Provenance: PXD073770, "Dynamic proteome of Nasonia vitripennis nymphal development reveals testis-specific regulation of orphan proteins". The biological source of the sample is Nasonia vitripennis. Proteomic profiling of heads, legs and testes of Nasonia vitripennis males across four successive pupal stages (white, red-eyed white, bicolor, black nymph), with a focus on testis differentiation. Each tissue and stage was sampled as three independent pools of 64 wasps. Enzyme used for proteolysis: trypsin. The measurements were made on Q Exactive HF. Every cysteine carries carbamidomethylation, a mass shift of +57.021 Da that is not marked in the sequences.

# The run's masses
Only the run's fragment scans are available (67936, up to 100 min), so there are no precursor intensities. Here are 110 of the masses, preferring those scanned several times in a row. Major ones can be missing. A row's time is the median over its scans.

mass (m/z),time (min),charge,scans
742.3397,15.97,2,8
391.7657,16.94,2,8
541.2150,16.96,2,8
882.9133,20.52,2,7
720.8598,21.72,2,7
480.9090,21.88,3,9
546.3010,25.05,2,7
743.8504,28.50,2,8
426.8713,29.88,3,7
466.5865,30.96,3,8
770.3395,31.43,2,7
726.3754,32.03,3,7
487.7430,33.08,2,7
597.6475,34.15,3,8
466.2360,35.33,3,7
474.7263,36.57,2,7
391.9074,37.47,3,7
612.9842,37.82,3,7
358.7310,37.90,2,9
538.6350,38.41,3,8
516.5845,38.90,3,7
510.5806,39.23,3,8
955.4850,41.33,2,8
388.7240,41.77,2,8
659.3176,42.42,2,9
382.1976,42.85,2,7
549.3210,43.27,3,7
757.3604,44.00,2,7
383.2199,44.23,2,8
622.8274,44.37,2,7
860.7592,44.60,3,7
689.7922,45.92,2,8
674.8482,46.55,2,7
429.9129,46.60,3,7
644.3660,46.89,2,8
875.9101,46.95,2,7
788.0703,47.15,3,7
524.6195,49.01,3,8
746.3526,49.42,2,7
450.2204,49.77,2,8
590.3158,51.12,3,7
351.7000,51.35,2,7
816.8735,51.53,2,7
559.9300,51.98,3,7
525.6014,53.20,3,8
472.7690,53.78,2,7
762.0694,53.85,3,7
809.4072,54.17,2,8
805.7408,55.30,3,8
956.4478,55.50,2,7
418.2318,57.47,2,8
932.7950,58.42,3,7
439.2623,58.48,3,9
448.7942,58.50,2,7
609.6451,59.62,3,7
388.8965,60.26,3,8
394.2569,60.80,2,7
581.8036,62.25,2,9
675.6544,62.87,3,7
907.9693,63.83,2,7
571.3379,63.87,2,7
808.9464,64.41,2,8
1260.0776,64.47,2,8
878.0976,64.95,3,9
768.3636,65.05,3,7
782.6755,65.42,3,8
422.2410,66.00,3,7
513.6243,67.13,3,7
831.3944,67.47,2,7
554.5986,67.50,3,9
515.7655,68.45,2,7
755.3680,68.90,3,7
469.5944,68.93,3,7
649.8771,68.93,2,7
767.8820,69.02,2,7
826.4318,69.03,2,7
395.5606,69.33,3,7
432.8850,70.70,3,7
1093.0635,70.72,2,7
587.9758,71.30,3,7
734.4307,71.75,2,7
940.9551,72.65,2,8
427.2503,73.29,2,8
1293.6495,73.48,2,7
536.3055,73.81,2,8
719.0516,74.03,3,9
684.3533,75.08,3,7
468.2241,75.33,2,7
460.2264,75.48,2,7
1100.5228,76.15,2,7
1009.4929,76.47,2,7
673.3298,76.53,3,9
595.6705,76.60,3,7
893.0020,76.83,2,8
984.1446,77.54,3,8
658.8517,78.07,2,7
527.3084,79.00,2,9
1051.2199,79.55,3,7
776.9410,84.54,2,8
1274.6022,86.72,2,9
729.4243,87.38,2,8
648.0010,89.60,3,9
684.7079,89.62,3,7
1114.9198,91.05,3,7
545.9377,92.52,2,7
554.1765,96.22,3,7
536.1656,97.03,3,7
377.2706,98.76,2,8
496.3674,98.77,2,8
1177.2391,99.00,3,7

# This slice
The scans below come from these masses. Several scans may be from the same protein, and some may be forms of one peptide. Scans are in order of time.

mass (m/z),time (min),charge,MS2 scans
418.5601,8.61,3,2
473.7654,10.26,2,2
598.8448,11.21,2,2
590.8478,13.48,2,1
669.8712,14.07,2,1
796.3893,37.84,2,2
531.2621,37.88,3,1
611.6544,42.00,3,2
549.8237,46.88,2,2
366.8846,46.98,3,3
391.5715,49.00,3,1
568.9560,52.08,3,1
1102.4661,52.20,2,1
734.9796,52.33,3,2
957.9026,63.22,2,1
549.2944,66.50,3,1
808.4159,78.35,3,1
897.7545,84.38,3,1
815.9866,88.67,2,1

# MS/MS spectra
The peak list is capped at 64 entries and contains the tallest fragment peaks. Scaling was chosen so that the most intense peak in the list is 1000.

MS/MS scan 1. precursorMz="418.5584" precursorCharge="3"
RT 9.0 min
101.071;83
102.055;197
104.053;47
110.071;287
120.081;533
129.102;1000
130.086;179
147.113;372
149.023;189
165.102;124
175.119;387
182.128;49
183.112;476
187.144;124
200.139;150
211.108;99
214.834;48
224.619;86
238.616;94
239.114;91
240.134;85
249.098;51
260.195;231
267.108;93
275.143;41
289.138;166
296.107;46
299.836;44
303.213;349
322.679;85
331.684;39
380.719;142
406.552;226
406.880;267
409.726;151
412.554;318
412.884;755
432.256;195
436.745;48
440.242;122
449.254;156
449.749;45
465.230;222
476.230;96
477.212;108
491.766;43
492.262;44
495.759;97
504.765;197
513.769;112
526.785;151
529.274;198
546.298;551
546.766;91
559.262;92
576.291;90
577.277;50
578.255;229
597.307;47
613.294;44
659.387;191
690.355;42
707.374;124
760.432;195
Proposed sequence: QVEHTLNEKR (0.99)
Fragment matches:
101.071 a(1)
102.055 immonium E
110.071 immonium H
175.119 y(1)
200.139 a(2)
211.108 b(2)-NH3
238.616 b(4)-H2O²⁺
239.114 int. HT
249.098 int. EH-H2O
267.108 int. EH
289.138 b(5)-H2O²⁺
299.836 y(7)³⁺
303.213 y(2)
380.719 y(6)²⁺
412.554 p-H2O³⁺
412.884 p-NH3³⁺
432.256 y(3)
440.242 y(7)-H2O²⁺
476.230 b(8)²⁺
477.212 b(4)-NH3
504.765 y(8)-H2O²⁺
513.769 y(8)²⁺
529.274 y(4)-NH3
546.298 y(4)
577.277 b(5)-H2O
578.255 b(5)-NH3
659.387 y(5)
690.355 b(6)-H2O
760.432 y(6)

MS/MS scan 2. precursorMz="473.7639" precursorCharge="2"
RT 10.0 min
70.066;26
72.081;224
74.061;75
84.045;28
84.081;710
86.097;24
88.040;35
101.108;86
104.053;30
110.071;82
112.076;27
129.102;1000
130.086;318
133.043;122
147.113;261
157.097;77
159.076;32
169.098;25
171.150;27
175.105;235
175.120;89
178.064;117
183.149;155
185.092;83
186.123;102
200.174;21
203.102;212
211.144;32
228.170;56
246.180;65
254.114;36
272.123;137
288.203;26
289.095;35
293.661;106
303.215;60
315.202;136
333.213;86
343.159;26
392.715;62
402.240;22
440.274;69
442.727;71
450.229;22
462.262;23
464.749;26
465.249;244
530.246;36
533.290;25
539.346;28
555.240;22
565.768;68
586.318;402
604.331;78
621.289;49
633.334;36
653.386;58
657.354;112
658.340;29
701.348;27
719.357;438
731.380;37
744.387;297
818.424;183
Proposed sequence: KVDAAESVK (0.99)
Fragment matches:
72.081 immonium V
84.045 immonium E-H2O
84.081 immonium K-NH3
88.040 immonium D
101.108 a(1)
129.102 y(1)-H2O
130.086 y(1)-NH3
147.113 y(1)
200.174 a(2)
211.144 b(2)-NH3
228.170 b(2)
246.180 y(2)
254.114 int. AAE-H2O
272.123 int. AAE
293.661 y(6)-H2O²⁺
315.202 a(3)
333.213 y(3)
465.249 p-NH3²⁺
533.290 y(5)
586.318 y(6)-H2O
604.331 y(6)
701.348 b(7)
719.357 y(7)
818.424 y(8)

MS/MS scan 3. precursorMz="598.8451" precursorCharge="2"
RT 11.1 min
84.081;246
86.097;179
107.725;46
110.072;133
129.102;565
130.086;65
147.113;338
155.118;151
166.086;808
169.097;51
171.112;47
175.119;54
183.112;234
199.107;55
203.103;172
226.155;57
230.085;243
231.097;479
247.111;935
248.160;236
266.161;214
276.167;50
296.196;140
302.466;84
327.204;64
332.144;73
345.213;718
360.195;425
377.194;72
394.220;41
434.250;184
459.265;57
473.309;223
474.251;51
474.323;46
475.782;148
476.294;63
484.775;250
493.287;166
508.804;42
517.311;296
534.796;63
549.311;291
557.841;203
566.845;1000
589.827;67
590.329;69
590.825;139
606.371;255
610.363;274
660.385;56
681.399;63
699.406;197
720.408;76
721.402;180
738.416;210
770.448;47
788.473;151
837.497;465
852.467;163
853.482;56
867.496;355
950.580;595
Proposed sequence: VM[+15.9949]IVQHKPTK (0.99)
Fragment matches:
84.081 immonium K-NH3
86.097 immonium L/I
110.072 immonium H
129.102 y(1)-H2O
130.086 y(1)-NH3
147.113 y(1)
171.112 int. PT-CO
183.112 b(2)-CH4SO
199.107 int. PT
226.155 int. KP
247.111 b(2)
248.160 y(2)
266.161 int. HK
296.196 b(3)-CH4SO
327.204 y(3)-H2O
345.213 y(3)
360.195 b(3)
394.220 int. QHK
459.265 b(4)
473.309 y(4)
493.287 int. VQHK
517.311 y(9)-CH4SO²⁺
549.311 y(9)²⁺
566.845 p-CH4SO²⁺
590.329 p-NH3²⁺
610.363 y(5)
660.385 b(6)-CH4SO
720.408 y(6)-H2O
721.402 y(6)-NH3
738.416 y(6)
788.473 b(7)-CH4SO
837.497 y(7)
852.467 b(7)
950.580 y(8)

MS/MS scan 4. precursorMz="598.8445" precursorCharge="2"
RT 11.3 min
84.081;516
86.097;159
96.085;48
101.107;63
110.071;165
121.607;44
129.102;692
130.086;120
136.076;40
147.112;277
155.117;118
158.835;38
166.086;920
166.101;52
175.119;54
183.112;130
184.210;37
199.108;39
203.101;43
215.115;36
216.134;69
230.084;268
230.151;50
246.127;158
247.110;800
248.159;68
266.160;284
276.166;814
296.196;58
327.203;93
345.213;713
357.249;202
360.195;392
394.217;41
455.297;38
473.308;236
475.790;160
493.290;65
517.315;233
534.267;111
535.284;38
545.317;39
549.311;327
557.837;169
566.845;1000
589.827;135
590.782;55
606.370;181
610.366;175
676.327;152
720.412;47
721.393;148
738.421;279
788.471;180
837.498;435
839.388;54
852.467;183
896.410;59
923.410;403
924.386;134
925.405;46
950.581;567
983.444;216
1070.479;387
The same precursor as scan 3 and at about the same time. Recurring here: that scan's y(2), y(3), y(4), y(5), y(6), y(7), y(8) and y(9)²⁺.
Proposed sequence: VM[+15.9949]IVQHKPTK (0.99)
Fragment matches:
84.081 immonium K-NH3
86.097 immonium L/I
101.107 immonium K
110.071 immonium H
129.102 y(1)-H2O
130.086 y(1)-NH3
147.112 y(1)
183.112 b(2)-CH4SO
230.151 y(2)-H2O
247.110 b(2)
248.159 y(2)
296.196 b(3)-CH4SO
327.203 y(3)-H2O
345.213 y(3)
360.195 b(3)
394.217 int. QHK
455.297 y(4)-H2O
473.308 y(4)
475.790 y(8)²⁺
493.290 int. VQHK
549.311 y(9)²⁺
566.845 p-CH4SO²⁺
610.366 y(5)
720.412 y(6)-H2O
721.393 y(6)-NH3
738.421 y(6)
788.471 b(7)-CH4SO
837.498 y(7)
852.467 b(7)
950.581 y(8)
Probably mixed in: KSSGYSTPDTR [z=2] - y(1) 175.119, b(2) 216.134, y(2) 276.166, y(6) 676.327, y(7) 839.388, y(8) 896.410, b(9) 923.410, y(9) 983.444, y(10) 1070.479

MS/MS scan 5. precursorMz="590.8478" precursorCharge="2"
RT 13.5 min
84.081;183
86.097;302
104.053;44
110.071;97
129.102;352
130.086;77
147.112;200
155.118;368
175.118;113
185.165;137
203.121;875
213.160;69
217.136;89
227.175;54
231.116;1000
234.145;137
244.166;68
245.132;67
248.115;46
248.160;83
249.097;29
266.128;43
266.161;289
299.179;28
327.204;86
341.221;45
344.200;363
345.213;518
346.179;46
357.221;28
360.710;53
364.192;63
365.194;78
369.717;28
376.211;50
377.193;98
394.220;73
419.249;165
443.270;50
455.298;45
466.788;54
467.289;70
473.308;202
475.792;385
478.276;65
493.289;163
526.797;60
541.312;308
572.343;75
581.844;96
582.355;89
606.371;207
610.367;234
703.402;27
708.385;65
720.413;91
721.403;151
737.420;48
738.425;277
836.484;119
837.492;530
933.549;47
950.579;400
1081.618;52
Relative to scan 4, the neutral mass is about 15.99 Da lighter. Recurring here: scan 4's y(2), y(3), y(4), y(5), y(6), y(7), y(8) and y(8)²⁺. Shifted by that mass, divided by the ion's charge: that scan's b(2) to 231.116, b(3) to 344.200, b(7) to 836.484, y(9)²⁺ to 541.312.
Proposed sequence: VMIVQHKPTK (0.99)
Fragment matches:
84.081 immonium K-NH3
86.097 immonium L/I
104.053 immonium M
110.071 immonium H
129.102 y(1)-H2O
130.086 y(1)-NH3
147.112 y(1)
185.165 int. IV-CO
203.121 a(2)
213.160 int. IV
217.136 int. MI-CO
231.116 b(2)
245.132 int. MI
248.160 y(2)
266.161 int. HK
327.204 y(3)-H2O
344.200 b(3)
345.213 y(3)
360.710 y(6)-H2O²⁺
365.194 int. VQH
369.717 y(6)²⁺
394.220 int. QHK
419.249 y(7)²⁺
443.270 b(4)
455.298 y(4)-H2O
466.788 y(8)-H2O²⁺
473.308 y(4)
475.792 y(8)²⁺
478.276 int. IVQH
493.289 int. VQHK
541.312 y(9)²⁺
581.844 p-H2O²⁺
610.367 y(5)
708.385 b(6)
720.413 y(6)-H2O
721.403 y(6)-NH3
738.425 y(6)
836.484 b(7)
837.492 y(7)
950.579 y(8)
1081.618 y(9)

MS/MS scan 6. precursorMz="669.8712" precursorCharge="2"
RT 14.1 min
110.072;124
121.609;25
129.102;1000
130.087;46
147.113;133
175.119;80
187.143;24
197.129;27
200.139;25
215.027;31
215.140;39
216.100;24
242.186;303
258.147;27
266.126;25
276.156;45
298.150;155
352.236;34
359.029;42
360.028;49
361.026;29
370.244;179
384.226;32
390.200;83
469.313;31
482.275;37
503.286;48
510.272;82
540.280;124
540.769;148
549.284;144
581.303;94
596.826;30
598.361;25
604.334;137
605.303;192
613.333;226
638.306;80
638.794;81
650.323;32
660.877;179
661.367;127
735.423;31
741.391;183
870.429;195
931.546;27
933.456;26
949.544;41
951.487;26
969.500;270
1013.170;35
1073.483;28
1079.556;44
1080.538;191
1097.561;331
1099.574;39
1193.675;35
Proposed sequence: LKQVEHTLNEK (0.99)
Fragment matches:
110.072 immonium H
129.102 y(1)-H2O
130.087 y(1)-NH3
147.113 y(1)
187.143 int. TL-CO
197.129 int. TL-H2O
215.140 int. TL
242.186 b(2)
258.147 y(2)-H2O
276.156 y(2)
352.236 b(3)-H2O
370.244 b(3)
390.200 y(3)
469.313 b(4)
503.286 y(4)
540.280 y(9)-H2O²⁺
540.769 y(9)-NH3²⁺
549.284 y(9)²⁺
596.826 b(10)²⁺
598.361 b(5)
604.334 y(5)
613.333 y(10)²⁺
660.877 p-H2O²⁺
661.367 p-NH3²⁺
735.423 b(6)
741.391 y(6)
870.429 y(7)
931.546 b(8)-H2O
949.544 b(8)
951.487 y(8)-H2O
969.500 y(8)
1079.556 y(9)-H2O
1080.538 y(9)-NH3
1097.561 y(9)

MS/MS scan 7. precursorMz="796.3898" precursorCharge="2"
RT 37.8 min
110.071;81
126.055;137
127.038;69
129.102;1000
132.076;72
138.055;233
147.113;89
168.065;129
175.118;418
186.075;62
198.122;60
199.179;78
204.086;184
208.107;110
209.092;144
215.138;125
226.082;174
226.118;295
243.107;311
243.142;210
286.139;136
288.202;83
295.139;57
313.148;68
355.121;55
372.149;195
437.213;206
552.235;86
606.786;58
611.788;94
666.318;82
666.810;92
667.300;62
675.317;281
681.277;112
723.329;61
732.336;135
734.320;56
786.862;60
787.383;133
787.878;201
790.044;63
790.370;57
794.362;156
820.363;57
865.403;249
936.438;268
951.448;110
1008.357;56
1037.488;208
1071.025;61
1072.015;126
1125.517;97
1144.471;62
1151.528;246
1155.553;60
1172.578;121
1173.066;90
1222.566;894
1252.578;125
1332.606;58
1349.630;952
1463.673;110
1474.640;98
Proposed sequence: KNPTNTAALEDFDR (0.99)
Fragment matches:
175.118 y(1)
226.118 b(2)-NH3
243.142 b(2)
295.139 int. NPT-H2O
313.148 int. NPT
437.213 y(3)
552.235 y(4)
666.318 y(12)-H2O²⁺
666.810 y(12)-NH3²⁺
675.317 y(12)²⁺
681.277 y(5)
723.329 y(13)-H2O²⁺
732.336 y(13)²⁺
787.383 p-H2O²⁺
787.878 p-NH3²⁺
794.362 y(6)
865.403 y(7)
936.438 y(8)
1037.488 y(9)
1151.528 y(10)
1155.553 b(11)
1252.578 y(11)
1332.606 y(12)-NH3
1349.630 y(12)
1463.673 y(13)
Probably mixed in: NQEPSSGSNEFLER [z=2] - b(2) 243.107, b(3) 372.149, y(8) 951.448, y(10) 1125.517, y(11) 1222.566

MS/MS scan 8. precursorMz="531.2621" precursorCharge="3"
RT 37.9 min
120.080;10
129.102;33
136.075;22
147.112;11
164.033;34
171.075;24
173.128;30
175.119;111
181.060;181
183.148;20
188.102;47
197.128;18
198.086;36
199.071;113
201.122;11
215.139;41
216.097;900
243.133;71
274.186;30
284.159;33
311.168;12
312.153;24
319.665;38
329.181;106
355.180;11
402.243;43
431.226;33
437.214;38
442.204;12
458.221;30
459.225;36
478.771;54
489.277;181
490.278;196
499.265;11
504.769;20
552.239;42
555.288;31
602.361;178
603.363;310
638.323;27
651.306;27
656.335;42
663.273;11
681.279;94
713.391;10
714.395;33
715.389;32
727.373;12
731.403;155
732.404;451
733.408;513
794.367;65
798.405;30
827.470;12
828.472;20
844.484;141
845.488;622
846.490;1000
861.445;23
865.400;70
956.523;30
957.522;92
The same neutral mass as scan 7, at another charge and at about the same time. Shared peaks include scan 7's y(1), y(3), y(4), y(5), y(6) and y(7).
Proposed sequence: KNPTNTAALEDFDR (0.90)
Fragment matches:
120.080 immonium F
175.119 y(1)
319.665 b(6)-H2O²⁺
355.180 b(7)-H2O²⁺
437.214 y(3)
552.239 y(4)
555.288 b(5)
638.323 b(6)-H2O
656.335 b(6)
663.273 y(5)-H2O
681.279 y(5)
727.373 b(7)
794.367 y(6)
798.405 b(8)
865.400 y(7)
Probably mixed in: SQLELSQVR [z=2] - b(2) 216.097, y(2) 274.186, b(3) 329.181, y(3) 402.243, b(4) 458.221, y(4) 489.277, y(5) 602.361, y(6) 731.403, y(7) 844.484

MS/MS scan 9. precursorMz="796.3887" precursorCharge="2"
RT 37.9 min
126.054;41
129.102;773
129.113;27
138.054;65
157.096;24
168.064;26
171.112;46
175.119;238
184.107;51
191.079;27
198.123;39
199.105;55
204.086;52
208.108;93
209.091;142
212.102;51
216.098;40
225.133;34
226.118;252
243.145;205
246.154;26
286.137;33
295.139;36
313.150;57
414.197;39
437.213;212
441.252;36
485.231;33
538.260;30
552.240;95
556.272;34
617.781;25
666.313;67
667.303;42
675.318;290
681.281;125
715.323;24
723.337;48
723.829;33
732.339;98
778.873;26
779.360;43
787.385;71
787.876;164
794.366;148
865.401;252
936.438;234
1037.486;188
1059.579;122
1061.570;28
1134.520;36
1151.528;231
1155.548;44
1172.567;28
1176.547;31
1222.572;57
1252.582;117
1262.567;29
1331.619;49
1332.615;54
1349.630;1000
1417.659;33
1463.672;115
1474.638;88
Same neutral mass as scan 8, in a different charge state and at about the same time. Shared peaks include scan 8's y(1), y(3), y(4), y(5), y(6) and y(7).
Proposed sequence: KNPTNTAALEDFDR (0.99)
Fragment matches:
129.113 immonium R
175.119 y(1)
184.107 int. NP-CO
212.102 int. NP
216.098 int. TN
225.133 b(2)-H2O
226.118 b(2)-NH3
243.145 b(2)
295.139 int. NPT-H2O
313.150 int. NPT
414.197 int. PTNT
437.213 y(3)
485.231 int. PTNTA
538.260 b(5)-NH3
552.240 y(4)
556.272 int. PTNTAA
617.781 y(11)-H2O²⁺
666.313 y(12)-H2O²⁺
675.318 y(12)²⁺
681.281 y(5)
723.337 y(13)-H2O²⁺
723.829 y(13)-NH3²⁺
732.339 y(13)²⁺
787.385 p-H2O²⁺
787.876 p-NH3²⁺
794.366 y(6)
865.401 y(7)
936.438 y(8)
1037.486 y(9)
1151.528 y(10)
1252.582 y(11)
1331.619 y(12)-H2O
1332.615 y(12)-NH3
1349.630 y(12)
1417.659 b(13)
1463.672 y(13)

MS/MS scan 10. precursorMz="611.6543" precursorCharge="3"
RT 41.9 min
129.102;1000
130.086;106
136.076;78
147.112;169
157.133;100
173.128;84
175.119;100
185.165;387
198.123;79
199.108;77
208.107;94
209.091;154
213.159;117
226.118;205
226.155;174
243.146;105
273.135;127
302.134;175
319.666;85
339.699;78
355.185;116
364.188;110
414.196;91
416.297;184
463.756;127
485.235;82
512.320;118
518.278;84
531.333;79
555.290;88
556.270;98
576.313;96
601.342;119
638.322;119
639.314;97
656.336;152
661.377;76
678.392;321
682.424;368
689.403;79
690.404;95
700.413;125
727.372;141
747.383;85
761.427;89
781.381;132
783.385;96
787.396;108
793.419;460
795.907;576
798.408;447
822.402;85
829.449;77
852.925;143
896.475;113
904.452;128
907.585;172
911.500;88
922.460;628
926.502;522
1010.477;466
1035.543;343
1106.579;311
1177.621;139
Compared with scan 7, the neutral mass is about 241.18 Da heavier. The peaks in common include scan 7's b(2). Shifted by that mass: scan 7's y(1) to 416.297 (y(3) here), y(3) to 678.392 (y(5) here), y(4) to 793.419 (y(6) here), y(5) to 922.460 (y(7) here), y(6) to 1035.543 (y(8) here).
Proposed sequence: KNPTNTAALEDFDRIK (0.99)
Fragment matches:
129.102 y(1)-H2O
130.086 y(1)-NH3
147.112 y(1)
199.108 int. PT
226.118 b(2)-NH3
243.146 b(2)
319.666 b(6)-H2O²⁺
339.699 y(5)²⁺
355.185 b(7)-H2O²⁺
364.188 b(7)²⁺
414.196 int. PTNT
416.297 y(3)
485.235 int. PTNTA
518.278 y(8)²⁺
555.290 b(5)
556.270 int. PTNTAA
638.322 b(6)-H2O
639.314 b(6)-NH3
656.336 b(6)
678.392 y(5)
727.372 b(7)
747.383 y(13)²⁺
781.381 b(8)-NH3
793.419 y(6)
795.907 y(14)²⁺
798.408 b(8)
852.925 y(15)²⁺
904.452 y(7)-H2O
911.500 b(9)
922.460 y(7)
1035.543 y(8)
1106.579 y(9)
1177.621 y(10)

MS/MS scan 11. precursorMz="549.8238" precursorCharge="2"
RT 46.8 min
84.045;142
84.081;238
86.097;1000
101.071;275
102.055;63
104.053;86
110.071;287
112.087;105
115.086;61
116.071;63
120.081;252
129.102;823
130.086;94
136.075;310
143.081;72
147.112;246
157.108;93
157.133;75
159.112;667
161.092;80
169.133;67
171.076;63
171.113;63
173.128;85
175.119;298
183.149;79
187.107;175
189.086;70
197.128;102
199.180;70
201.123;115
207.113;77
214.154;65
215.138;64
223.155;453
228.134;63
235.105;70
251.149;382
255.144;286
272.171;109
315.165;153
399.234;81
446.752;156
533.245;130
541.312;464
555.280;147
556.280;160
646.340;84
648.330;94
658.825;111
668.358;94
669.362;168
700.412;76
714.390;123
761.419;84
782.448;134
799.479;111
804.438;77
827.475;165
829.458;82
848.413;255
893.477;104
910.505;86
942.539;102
Proposed sequence: RIEAPFIPR (0.99)
Fragment matches:
84.045 immonium E-H2O
86.097 immonium L/I
102.055 immonium E
112.087 immonium R-NH3
120.081 immonium F
157.108 y(1)-H2O
175.119 y(1)
255.144 y(2)-NH3
272.171 y(2)
399.234 b(3)
541.312 p-NH3²⁺
700.412 y(6)
714.390 b(6)
799.479 a(7)
827.475 b(7)
829.458 y(7)
942.539 y(8)

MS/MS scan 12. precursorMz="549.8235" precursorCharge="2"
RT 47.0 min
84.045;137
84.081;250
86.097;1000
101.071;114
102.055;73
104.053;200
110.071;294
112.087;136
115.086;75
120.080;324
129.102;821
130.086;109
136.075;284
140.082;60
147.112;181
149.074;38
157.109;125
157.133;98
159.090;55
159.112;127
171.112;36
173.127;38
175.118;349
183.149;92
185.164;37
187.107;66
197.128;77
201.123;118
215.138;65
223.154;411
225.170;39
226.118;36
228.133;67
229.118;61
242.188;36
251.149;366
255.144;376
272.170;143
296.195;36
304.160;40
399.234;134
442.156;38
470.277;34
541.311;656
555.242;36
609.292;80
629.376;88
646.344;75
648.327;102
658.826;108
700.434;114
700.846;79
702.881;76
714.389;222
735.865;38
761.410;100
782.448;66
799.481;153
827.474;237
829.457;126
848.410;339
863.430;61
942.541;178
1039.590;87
The same precursor as scan 11 and at about the same time. Shared peaks include that scan's b(3), b(6), b(7), y(1), y(2), y(7) and y(8).
Proposed sequence: RIEAPFIPR (0.99)
Fragment matches:
84.045 immonium E-H2O
86.097 immonium L/I
102.055 immonium E
112.087 immonium R-NH3
120.080 immonium F
157.109 y(1)-H2O
175.118 y(1)
255.144 y(2)-NH3
272.170 y(2)
399.234 b(3)
470.277 b(4)
541.311 p-NH3²⁺
629.376 y(5)
714.389 b(6)
799.481 a(7)
827.474 b(7)
829.457 y(7)
942.541 y(8)

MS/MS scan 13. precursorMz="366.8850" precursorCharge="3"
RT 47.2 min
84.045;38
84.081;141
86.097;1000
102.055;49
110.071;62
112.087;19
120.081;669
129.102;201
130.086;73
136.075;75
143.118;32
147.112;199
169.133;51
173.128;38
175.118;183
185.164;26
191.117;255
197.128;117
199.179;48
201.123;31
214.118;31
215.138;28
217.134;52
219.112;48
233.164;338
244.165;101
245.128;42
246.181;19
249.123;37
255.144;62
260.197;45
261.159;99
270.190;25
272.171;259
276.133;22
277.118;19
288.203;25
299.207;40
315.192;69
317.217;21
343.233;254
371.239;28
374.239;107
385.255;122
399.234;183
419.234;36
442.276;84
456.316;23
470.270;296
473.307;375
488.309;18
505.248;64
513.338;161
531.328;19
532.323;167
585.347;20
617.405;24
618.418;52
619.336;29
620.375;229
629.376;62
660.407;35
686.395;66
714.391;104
Same neutral mass as scan 11, at another charge and at about the same time. Shared peaks include that scan's b(3), b(6), y(1) and y(2).
Proposed sequence: RIEAPFIPR (0.99)
Fragment matches:
84.045 immonium E-H2O
86.097 immonium L/I
102.055 immonium E
112.087 immonium R-NH3
120.081 immonium F
175.118 y(1)
191.117 b(3)-H2O²⁺
217.134 int. PF-CO
233.164 int. FI-CO
245.128 int. PF
255.144 y(2)-NH3
261.159 int. FI
270.190 b(2)
272.171 y(2)
315.192 y(5)²⁺
371.239 a(3)
385.255 y(3)
399.234 b(3)
442.276 a(4)
470.270 b(4)
532.323 y(4)
629.376 y(5)
686.395 a(6)
714.391 b(6)

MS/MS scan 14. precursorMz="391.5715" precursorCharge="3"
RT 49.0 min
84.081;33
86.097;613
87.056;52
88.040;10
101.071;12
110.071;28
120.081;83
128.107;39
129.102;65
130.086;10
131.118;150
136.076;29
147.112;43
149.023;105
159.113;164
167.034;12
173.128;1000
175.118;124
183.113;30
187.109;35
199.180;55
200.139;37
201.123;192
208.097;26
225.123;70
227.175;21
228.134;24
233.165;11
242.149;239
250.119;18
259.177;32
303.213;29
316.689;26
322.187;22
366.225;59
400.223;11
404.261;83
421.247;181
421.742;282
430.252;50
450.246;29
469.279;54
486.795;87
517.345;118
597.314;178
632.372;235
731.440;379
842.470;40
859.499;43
Proposed sequence: SLLQVDLTKR (0.99)
Fragment matches:
84.081 immonium K-NH3
86.097 immonium L/I
88.040 immonium D
101.071 immonium Q
173.128 a(2)
175.118 y(1)
183.113 b(2)-H2O
199.180 int. LL-CO
200.139 int. QV-CO
201.123 b(2)
227.175 int. LL
228.134 int. QV
242.149 int. LQ
259.177 y(4)²⁺
303.213 y(2)
316.689 y(5)²⁺
366.225 y(6)²⁺
404.261 y(3)
421.247 y(7)-H2O²⁺
421.742 y(7)-NH3²⁺
430.252 y(7)²⁺
486.795 y(8)²⁺
517.345 y(4)
632.372 y(5)
731.440 y(6)
842.470 y(7)-NH3
859.499 y(7)

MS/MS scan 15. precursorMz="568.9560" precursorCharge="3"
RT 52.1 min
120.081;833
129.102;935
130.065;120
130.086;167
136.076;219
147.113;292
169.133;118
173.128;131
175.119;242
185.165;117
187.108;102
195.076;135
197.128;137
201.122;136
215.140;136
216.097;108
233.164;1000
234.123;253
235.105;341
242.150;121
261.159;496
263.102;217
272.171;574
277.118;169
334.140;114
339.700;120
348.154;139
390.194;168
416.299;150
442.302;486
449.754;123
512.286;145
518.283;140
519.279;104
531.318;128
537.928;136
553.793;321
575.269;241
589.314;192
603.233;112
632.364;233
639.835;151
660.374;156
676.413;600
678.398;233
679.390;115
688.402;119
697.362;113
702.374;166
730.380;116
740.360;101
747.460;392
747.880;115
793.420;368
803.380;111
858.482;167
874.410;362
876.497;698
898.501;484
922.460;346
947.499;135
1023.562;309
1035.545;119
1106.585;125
Relative to scan 10, this peptide measures about 128.09 Da lighter. Shared peaks include scan 10's y(3), y(5), y(5)²⁺, y(6), y(7), y(8), y(8)²⁺ and y(9).
Proposed sequence: NPTNTAALEDFDRIK (0.99)
Fragment matches:
120.081 immonium F
129.102 y(1)-H2O
130.086 y(1)-NH3
147.113 y(1)
195.076 b(2)-NH3
339.700 y(5)²⁺
416.299 y(3)
518.283 y(8)²⁺
531.318 y(4)
553.793 y(9)²⁺
589.314 y(10)²⁺
639.835 y(11)²⁺
660.374 y(5)-H2O
678.398 y(5)
793.420 y(6)
922.460 y(7)
1035.545 y(8)
1106.585 y(9)

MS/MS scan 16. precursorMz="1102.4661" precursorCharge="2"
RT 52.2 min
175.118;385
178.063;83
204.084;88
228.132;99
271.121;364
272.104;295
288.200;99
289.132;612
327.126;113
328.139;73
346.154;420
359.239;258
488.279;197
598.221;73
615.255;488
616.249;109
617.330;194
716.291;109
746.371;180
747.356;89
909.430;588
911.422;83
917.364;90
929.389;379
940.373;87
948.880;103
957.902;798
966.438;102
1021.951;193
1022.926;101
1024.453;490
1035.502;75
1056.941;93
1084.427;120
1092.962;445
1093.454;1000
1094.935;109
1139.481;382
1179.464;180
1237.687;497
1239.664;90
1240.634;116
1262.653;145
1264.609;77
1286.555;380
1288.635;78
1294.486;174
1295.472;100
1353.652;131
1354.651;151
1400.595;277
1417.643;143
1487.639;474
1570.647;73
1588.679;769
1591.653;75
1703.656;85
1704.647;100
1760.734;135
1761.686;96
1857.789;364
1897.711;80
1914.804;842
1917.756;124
Proposed sequence: CKGPGDTSNFDDYEEEALR as its M+1 isotope (0.99)
Fragment matches:
175.118 y(1)
271.121 b(2)-H2O
272.104 b(2)-NH3
288.200 y(2)
289.132 b(2)
328.139 b(3)-H2O
346.154 b(3)
359.239 y(3)
488.279 y(4)
598.221 b(6)-NH3
615.255 b(6)
617.330 y(5)
716.291 b(7)
746.371 y(6)
909.430 y(7)
917.364 b(9)
929.389 y(16)²⁺
948.880 y(17)-H2O²⁺
957.902 y(17)²⁺
1021.951 y(18)²⁺
1024.453 y(8)
1092.962 p-H2O²⁺
1093.454 p-NH3²⁺
1139.481 y(9)
1179.464 b(11)
1286.555 y(10)
1294.486 b(12)
1400.595 y(11)
1487.639 y(12)
1570.647 y(13)-H2O
1588.679 y(13)
1760.734 y(15)
1857.789 y(16)
1897.711 b(17)-H2O
1914.804 y(17)

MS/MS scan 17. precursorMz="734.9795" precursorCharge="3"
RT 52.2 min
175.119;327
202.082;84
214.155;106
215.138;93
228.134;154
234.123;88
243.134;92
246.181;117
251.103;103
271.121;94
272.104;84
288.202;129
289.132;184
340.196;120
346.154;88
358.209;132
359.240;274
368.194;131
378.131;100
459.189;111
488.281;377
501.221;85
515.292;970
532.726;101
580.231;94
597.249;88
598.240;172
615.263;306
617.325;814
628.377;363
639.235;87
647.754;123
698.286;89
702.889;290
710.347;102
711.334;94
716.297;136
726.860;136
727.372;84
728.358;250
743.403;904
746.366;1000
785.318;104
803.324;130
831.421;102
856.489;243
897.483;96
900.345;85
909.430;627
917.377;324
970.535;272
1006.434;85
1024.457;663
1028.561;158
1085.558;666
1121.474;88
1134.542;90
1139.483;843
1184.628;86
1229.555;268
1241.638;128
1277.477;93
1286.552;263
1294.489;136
Proposed sequence: CKGPGDTSNFDDYEEEALR (0.99)
Fragment matches:
175.119 y(1)
202.082 int. SN
271.121 b(2)-H2O
272.104 b(2)-NH3
288.202 y(2)
289.132 b(2)
340.196 int. KGPG
346.154 b(3)
359.240 y(3)
378.131 int. FDD
459.189 b(9)²⁺
488.281 y(4)
532.726 b(10)²⁺
597.249 b(6)-H2O
617.325 y(5)
639.235 b(12)-NH3²⁺
647.754 b(12)²⁺
698.286 b(7)-H2O
716.297 b(7)
728.358 y(6)-H2O
746.366 y(6)
785.318 b(8)-H2O
900.345 b(9)-NH3
909.430 y(7)
917.377 b(9)
1024.457 y(8)
1121.474 y(9)-H2O
1139.483 y(9)
1277.477 b(12)-NH3
1286.552 y(10)
1294.489 b(12)

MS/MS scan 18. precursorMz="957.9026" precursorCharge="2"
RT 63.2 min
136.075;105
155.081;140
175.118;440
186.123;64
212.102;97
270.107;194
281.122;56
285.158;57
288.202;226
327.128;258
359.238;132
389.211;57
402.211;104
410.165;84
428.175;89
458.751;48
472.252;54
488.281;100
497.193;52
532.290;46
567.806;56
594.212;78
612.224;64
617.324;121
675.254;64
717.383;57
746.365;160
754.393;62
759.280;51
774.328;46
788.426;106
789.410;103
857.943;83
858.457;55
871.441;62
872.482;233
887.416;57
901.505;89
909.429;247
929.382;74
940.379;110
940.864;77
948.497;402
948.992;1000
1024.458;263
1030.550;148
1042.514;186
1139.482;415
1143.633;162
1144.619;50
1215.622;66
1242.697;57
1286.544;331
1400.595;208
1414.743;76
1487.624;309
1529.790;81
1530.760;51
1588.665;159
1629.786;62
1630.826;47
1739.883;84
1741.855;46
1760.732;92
Relative to scan 17, this peptide measures about 288.13 Da lighter. Recurring here: scan 17's y(3), y(4), y(5), y(6), y(7), y(8), y(9) and y(10). Moved by the same mass: that scan's b(7) to 428.175 (b(5) here).
Proposed sequence: GPGDTSNFDDYEEEALR (0.99)
Fragment matches:
136.075 immonium Y
155.081 b(2)
175.118 y(1)
212.102 b(3)
270.107 int. PGD
288.202 y(2)
327.128 b(4)
359.238 y(3)
410.165 b(5)-H2O
428.175 b(5)
488.281 y(4)
497.193 b(6)-H2O
612.224 b(7)-NH3
617.324 y(5)
746.365 y(6)
909.429 y(7)
929.382 y(16)²⁺
1024.458 y(8)
1139.482 y(9)
1286.544 y(10)
1400.595 y(11)
1487.624 y(12)
1588.665 y(13)
1760.732 y(15)
Probably mixed in: QRLATEVEDLQLEVDR [z=2] - y(3) 389.211, y(7) 872.482, b(9) 1042.514, y(10) 1215.622, b(15) 1739.883

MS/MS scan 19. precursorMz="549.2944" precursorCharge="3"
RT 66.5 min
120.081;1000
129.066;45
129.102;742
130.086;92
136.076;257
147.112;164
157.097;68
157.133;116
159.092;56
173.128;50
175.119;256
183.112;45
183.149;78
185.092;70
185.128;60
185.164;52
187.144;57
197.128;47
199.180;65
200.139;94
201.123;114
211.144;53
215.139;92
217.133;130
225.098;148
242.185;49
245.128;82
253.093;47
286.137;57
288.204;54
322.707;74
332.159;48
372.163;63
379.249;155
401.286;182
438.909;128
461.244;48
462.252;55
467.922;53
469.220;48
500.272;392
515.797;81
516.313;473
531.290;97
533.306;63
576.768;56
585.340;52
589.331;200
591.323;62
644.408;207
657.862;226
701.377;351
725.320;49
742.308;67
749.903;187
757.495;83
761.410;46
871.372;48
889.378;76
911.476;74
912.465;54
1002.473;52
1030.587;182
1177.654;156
Proposed sequence: FPSHFGSELKDLLR (0.99)
Fragment matches:
120.081 immonium F
157.097 int. PS-CO
175.119 y(1)
185.092 int. PS
217.133 a(2)
225.098 int. SH
242.185 int. LK
245.128 b(2)
288.204 y(2)
322.707 y(5)²⁺
332.159 b(3)
372.163 int. SHF
379.249 y(6)²⁺
401.286 y(3)
438.909 y(11)³⁺
467.922 y(12)³⁺
469.220 b(4)
500.272 y(13)³⁺
515.797 y(9)²⁺
516.313 y(4)
589.331 y(10)²⁺
644.408 y(5)
657.862 y(11)²⁺
701.377 y(12)²⁺
749.903 y(13)²⁺
757.495 y(6)
871.372 b(8)-H2O
889.378 b(8)
1002.473 b(9)
1030.587 y(9)
1177.654 y(10)

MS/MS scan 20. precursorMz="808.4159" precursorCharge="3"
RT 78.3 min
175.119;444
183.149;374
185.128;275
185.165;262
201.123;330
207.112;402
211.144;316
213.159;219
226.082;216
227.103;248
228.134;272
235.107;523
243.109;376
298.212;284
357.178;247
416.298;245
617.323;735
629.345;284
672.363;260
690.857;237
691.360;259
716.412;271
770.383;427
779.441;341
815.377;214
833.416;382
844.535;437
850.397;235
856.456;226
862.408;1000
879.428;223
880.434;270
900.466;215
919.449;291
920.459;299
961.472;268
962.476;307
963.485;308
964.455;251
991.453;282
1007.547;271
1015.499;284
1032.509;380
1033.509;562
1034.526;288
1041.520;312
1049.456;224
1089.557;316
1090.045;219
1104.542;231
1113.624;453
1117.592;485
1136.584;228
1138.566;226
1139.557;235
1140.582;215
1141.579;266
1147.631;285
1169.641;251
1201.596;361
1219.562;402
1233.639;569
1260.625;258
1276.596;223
Proposed sequence: no peptide assigned

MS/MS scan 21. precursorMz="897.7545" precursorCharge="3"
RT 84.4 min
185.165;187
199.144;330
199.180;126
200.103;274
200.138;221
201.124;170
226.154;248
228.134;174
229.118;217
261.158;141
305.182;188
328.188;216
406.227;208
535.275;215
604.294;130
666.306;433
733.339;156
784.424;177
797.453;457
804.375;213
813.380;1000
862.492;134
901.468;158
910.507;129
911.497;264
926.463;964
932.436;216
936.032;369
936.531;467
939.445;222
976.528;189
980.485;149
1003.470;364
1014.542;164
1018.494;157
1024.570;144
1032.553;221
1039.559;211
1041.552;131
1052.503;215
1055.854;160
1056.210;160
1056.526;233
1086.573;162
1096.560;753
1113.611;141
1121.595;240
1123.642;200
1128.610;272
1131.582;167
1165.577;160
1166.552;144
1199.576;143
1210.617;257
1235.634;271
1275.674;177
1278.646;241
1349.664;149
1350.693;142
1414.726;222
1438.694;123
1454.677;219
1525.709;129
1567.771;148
Proposed sequence: VVEFEEAQAYADENGLLFMETSAK (0.99)
Fragment matches:
199.144 b(2)
200.103 int. AQ
200.138 y(2)-H2O
201.124 y(2)-NH3
229.118 int. VE
261.158 int. LF
305.182 y(3)
328.188 b(3)
406.227 y(4)
535.275 y(5)
604.294 b(5)
666.306 y(6)
733.339 b(6)
804.375 b(7)
813.380 y(7)
926.463 y(8)
932.436 b(8)
1003.470 b(9)
1039.559 y(9)
1096.560 y(10)
1166.552 b(10)
1210.617 y(11)
1454.677 y(13)
1525.709 y(14)

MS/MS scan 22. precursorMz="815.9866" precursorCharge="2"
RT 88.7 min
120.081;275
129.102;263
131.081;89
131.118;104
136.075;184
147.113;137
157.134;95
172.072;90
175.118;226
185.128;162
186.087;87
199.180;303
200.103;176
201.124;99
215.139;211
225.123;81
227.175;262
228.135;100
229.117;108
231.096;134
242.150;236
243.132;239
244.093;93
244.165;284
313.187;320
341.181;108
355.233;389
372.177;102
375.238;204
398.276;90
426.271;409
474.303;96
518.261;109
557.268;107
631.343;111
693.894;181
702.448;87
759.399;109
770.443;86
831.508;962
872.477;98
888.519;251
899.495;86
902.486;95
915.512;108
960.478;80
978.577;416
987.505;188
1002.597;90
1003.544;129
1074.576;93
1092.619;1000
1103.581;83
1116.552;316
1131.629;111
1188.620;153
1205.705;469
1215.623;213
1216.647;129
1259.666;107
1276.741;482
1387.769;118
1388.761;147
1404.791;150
Proposed sequence: ILQAINFPFLVSLR (0.99)
Fragment matches:
120.081 immonium F
157.134 int. AI-CO
175.118 y(1)
185.128 int. AI
199.180 a(2)
200.103 int. QA
201.124 int. SL
227.175 b(2)
228.135 int. IN
242.150 int. LQ
313.187 int. LQA
355.233 b(3)
375.238 y(3)
398.276 a(4)
426.271 b(4)
474.303 y(4)
693.894 y(12)-H2O²⁺
831.508 y(7)
978.577 y(8)
1092.619 y(9)
1205.705 y(10)
1276.741 y(11)
1387.769 y(12)-NH3
1388.761 y(12)-NH3 iso1
1404.791 y(12)

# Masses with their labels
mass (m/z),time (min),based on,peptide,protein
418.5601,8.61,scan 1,QVEHTLNEKR,cAMP-dependent protein kinase (A0A7M6UG35)
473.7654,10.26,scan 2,KVDAAESVK,cAMP-dependent protein kinase (A0A7M6UG35)
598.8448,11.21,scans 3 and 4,VM[+15.9949]IVQHKPTK,cAMP-dependent protein kinase (A0A7M6UG35)
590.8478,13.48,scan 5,VMIVQHKPTK,cAMP-dependent protein kinase (A0A7M6UG35)
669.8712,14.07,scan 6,LKQVEHTLNEK,cAMP-dependent protein kinase (A0A7M6UG35)
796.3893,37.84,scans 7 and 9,KNPTNTAALEDFDR,cAMP-dependent protein kinase (A0A7M6UG35)
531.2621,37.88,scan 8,KNPTNTAALEDFDR,cAMP-dependent protein kinase (A0A7M6UG35)
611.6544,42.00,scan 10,KNPTNTAALEDFDRIK,cAMP-dependent protein kinase (A0A7M6UG35)
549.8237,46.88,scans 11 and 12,RIEAPFIPR,cAMP-dependent protein kinase (A0A7M6UG35)
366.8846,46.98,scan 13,RIEAPFIPR,cAMP-dependent protein kinase (A0A7M6UG35)
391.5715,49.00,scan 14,SLLQVDLTKR,cAMP-dependent protein kinase (A0A7M6UG35)
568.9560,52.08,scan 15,NPTNTAALEDFDRIK,cAMP-dependent protein kinase (A0A7M6UG35)
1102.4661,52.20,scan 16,CKGPGDTSNFDDYEEEALR as its M+1 isotope,cAMP-dependent protein kinase (A0A7M6UG35)
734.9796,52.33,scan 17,CKGPGDTSNFDDYEEEALR,cAMP-dependent protein kinase (A0A7M6UG35)
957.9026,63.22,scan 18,GPGDTSNFDDYEEEALR,cAMP-dependent protein kinase (A0A7M6UG35)
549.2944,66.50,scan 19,FPSHFGSELKDLLR,cAMP-dependent protein kinase (A0A7M6UG35)
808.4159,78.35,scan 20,unlabelled,-
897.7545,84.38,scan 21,VVEFEEAQAYADENGLLFMETSAK,small monomeric GTPase (A0A7M7QR60)
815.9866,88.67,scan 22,ILQAINFPFLVSLR,cAMP-dependent protein kinase (A0A7M6UG35)

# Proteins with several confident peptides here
- Scans 1, 2, 3, 4, 5, 6, 7, 8, 9, 10, 11, 12, 13, 14, 15, 16, 17, 18, 19 and 22: 13 peptides of cAMP-dependent protein kinase (A0A7M6UG35). These scans cover residues 11-19, 35-50, 60-69, 85-110, 260-283 and 312-339 of its 353 residues.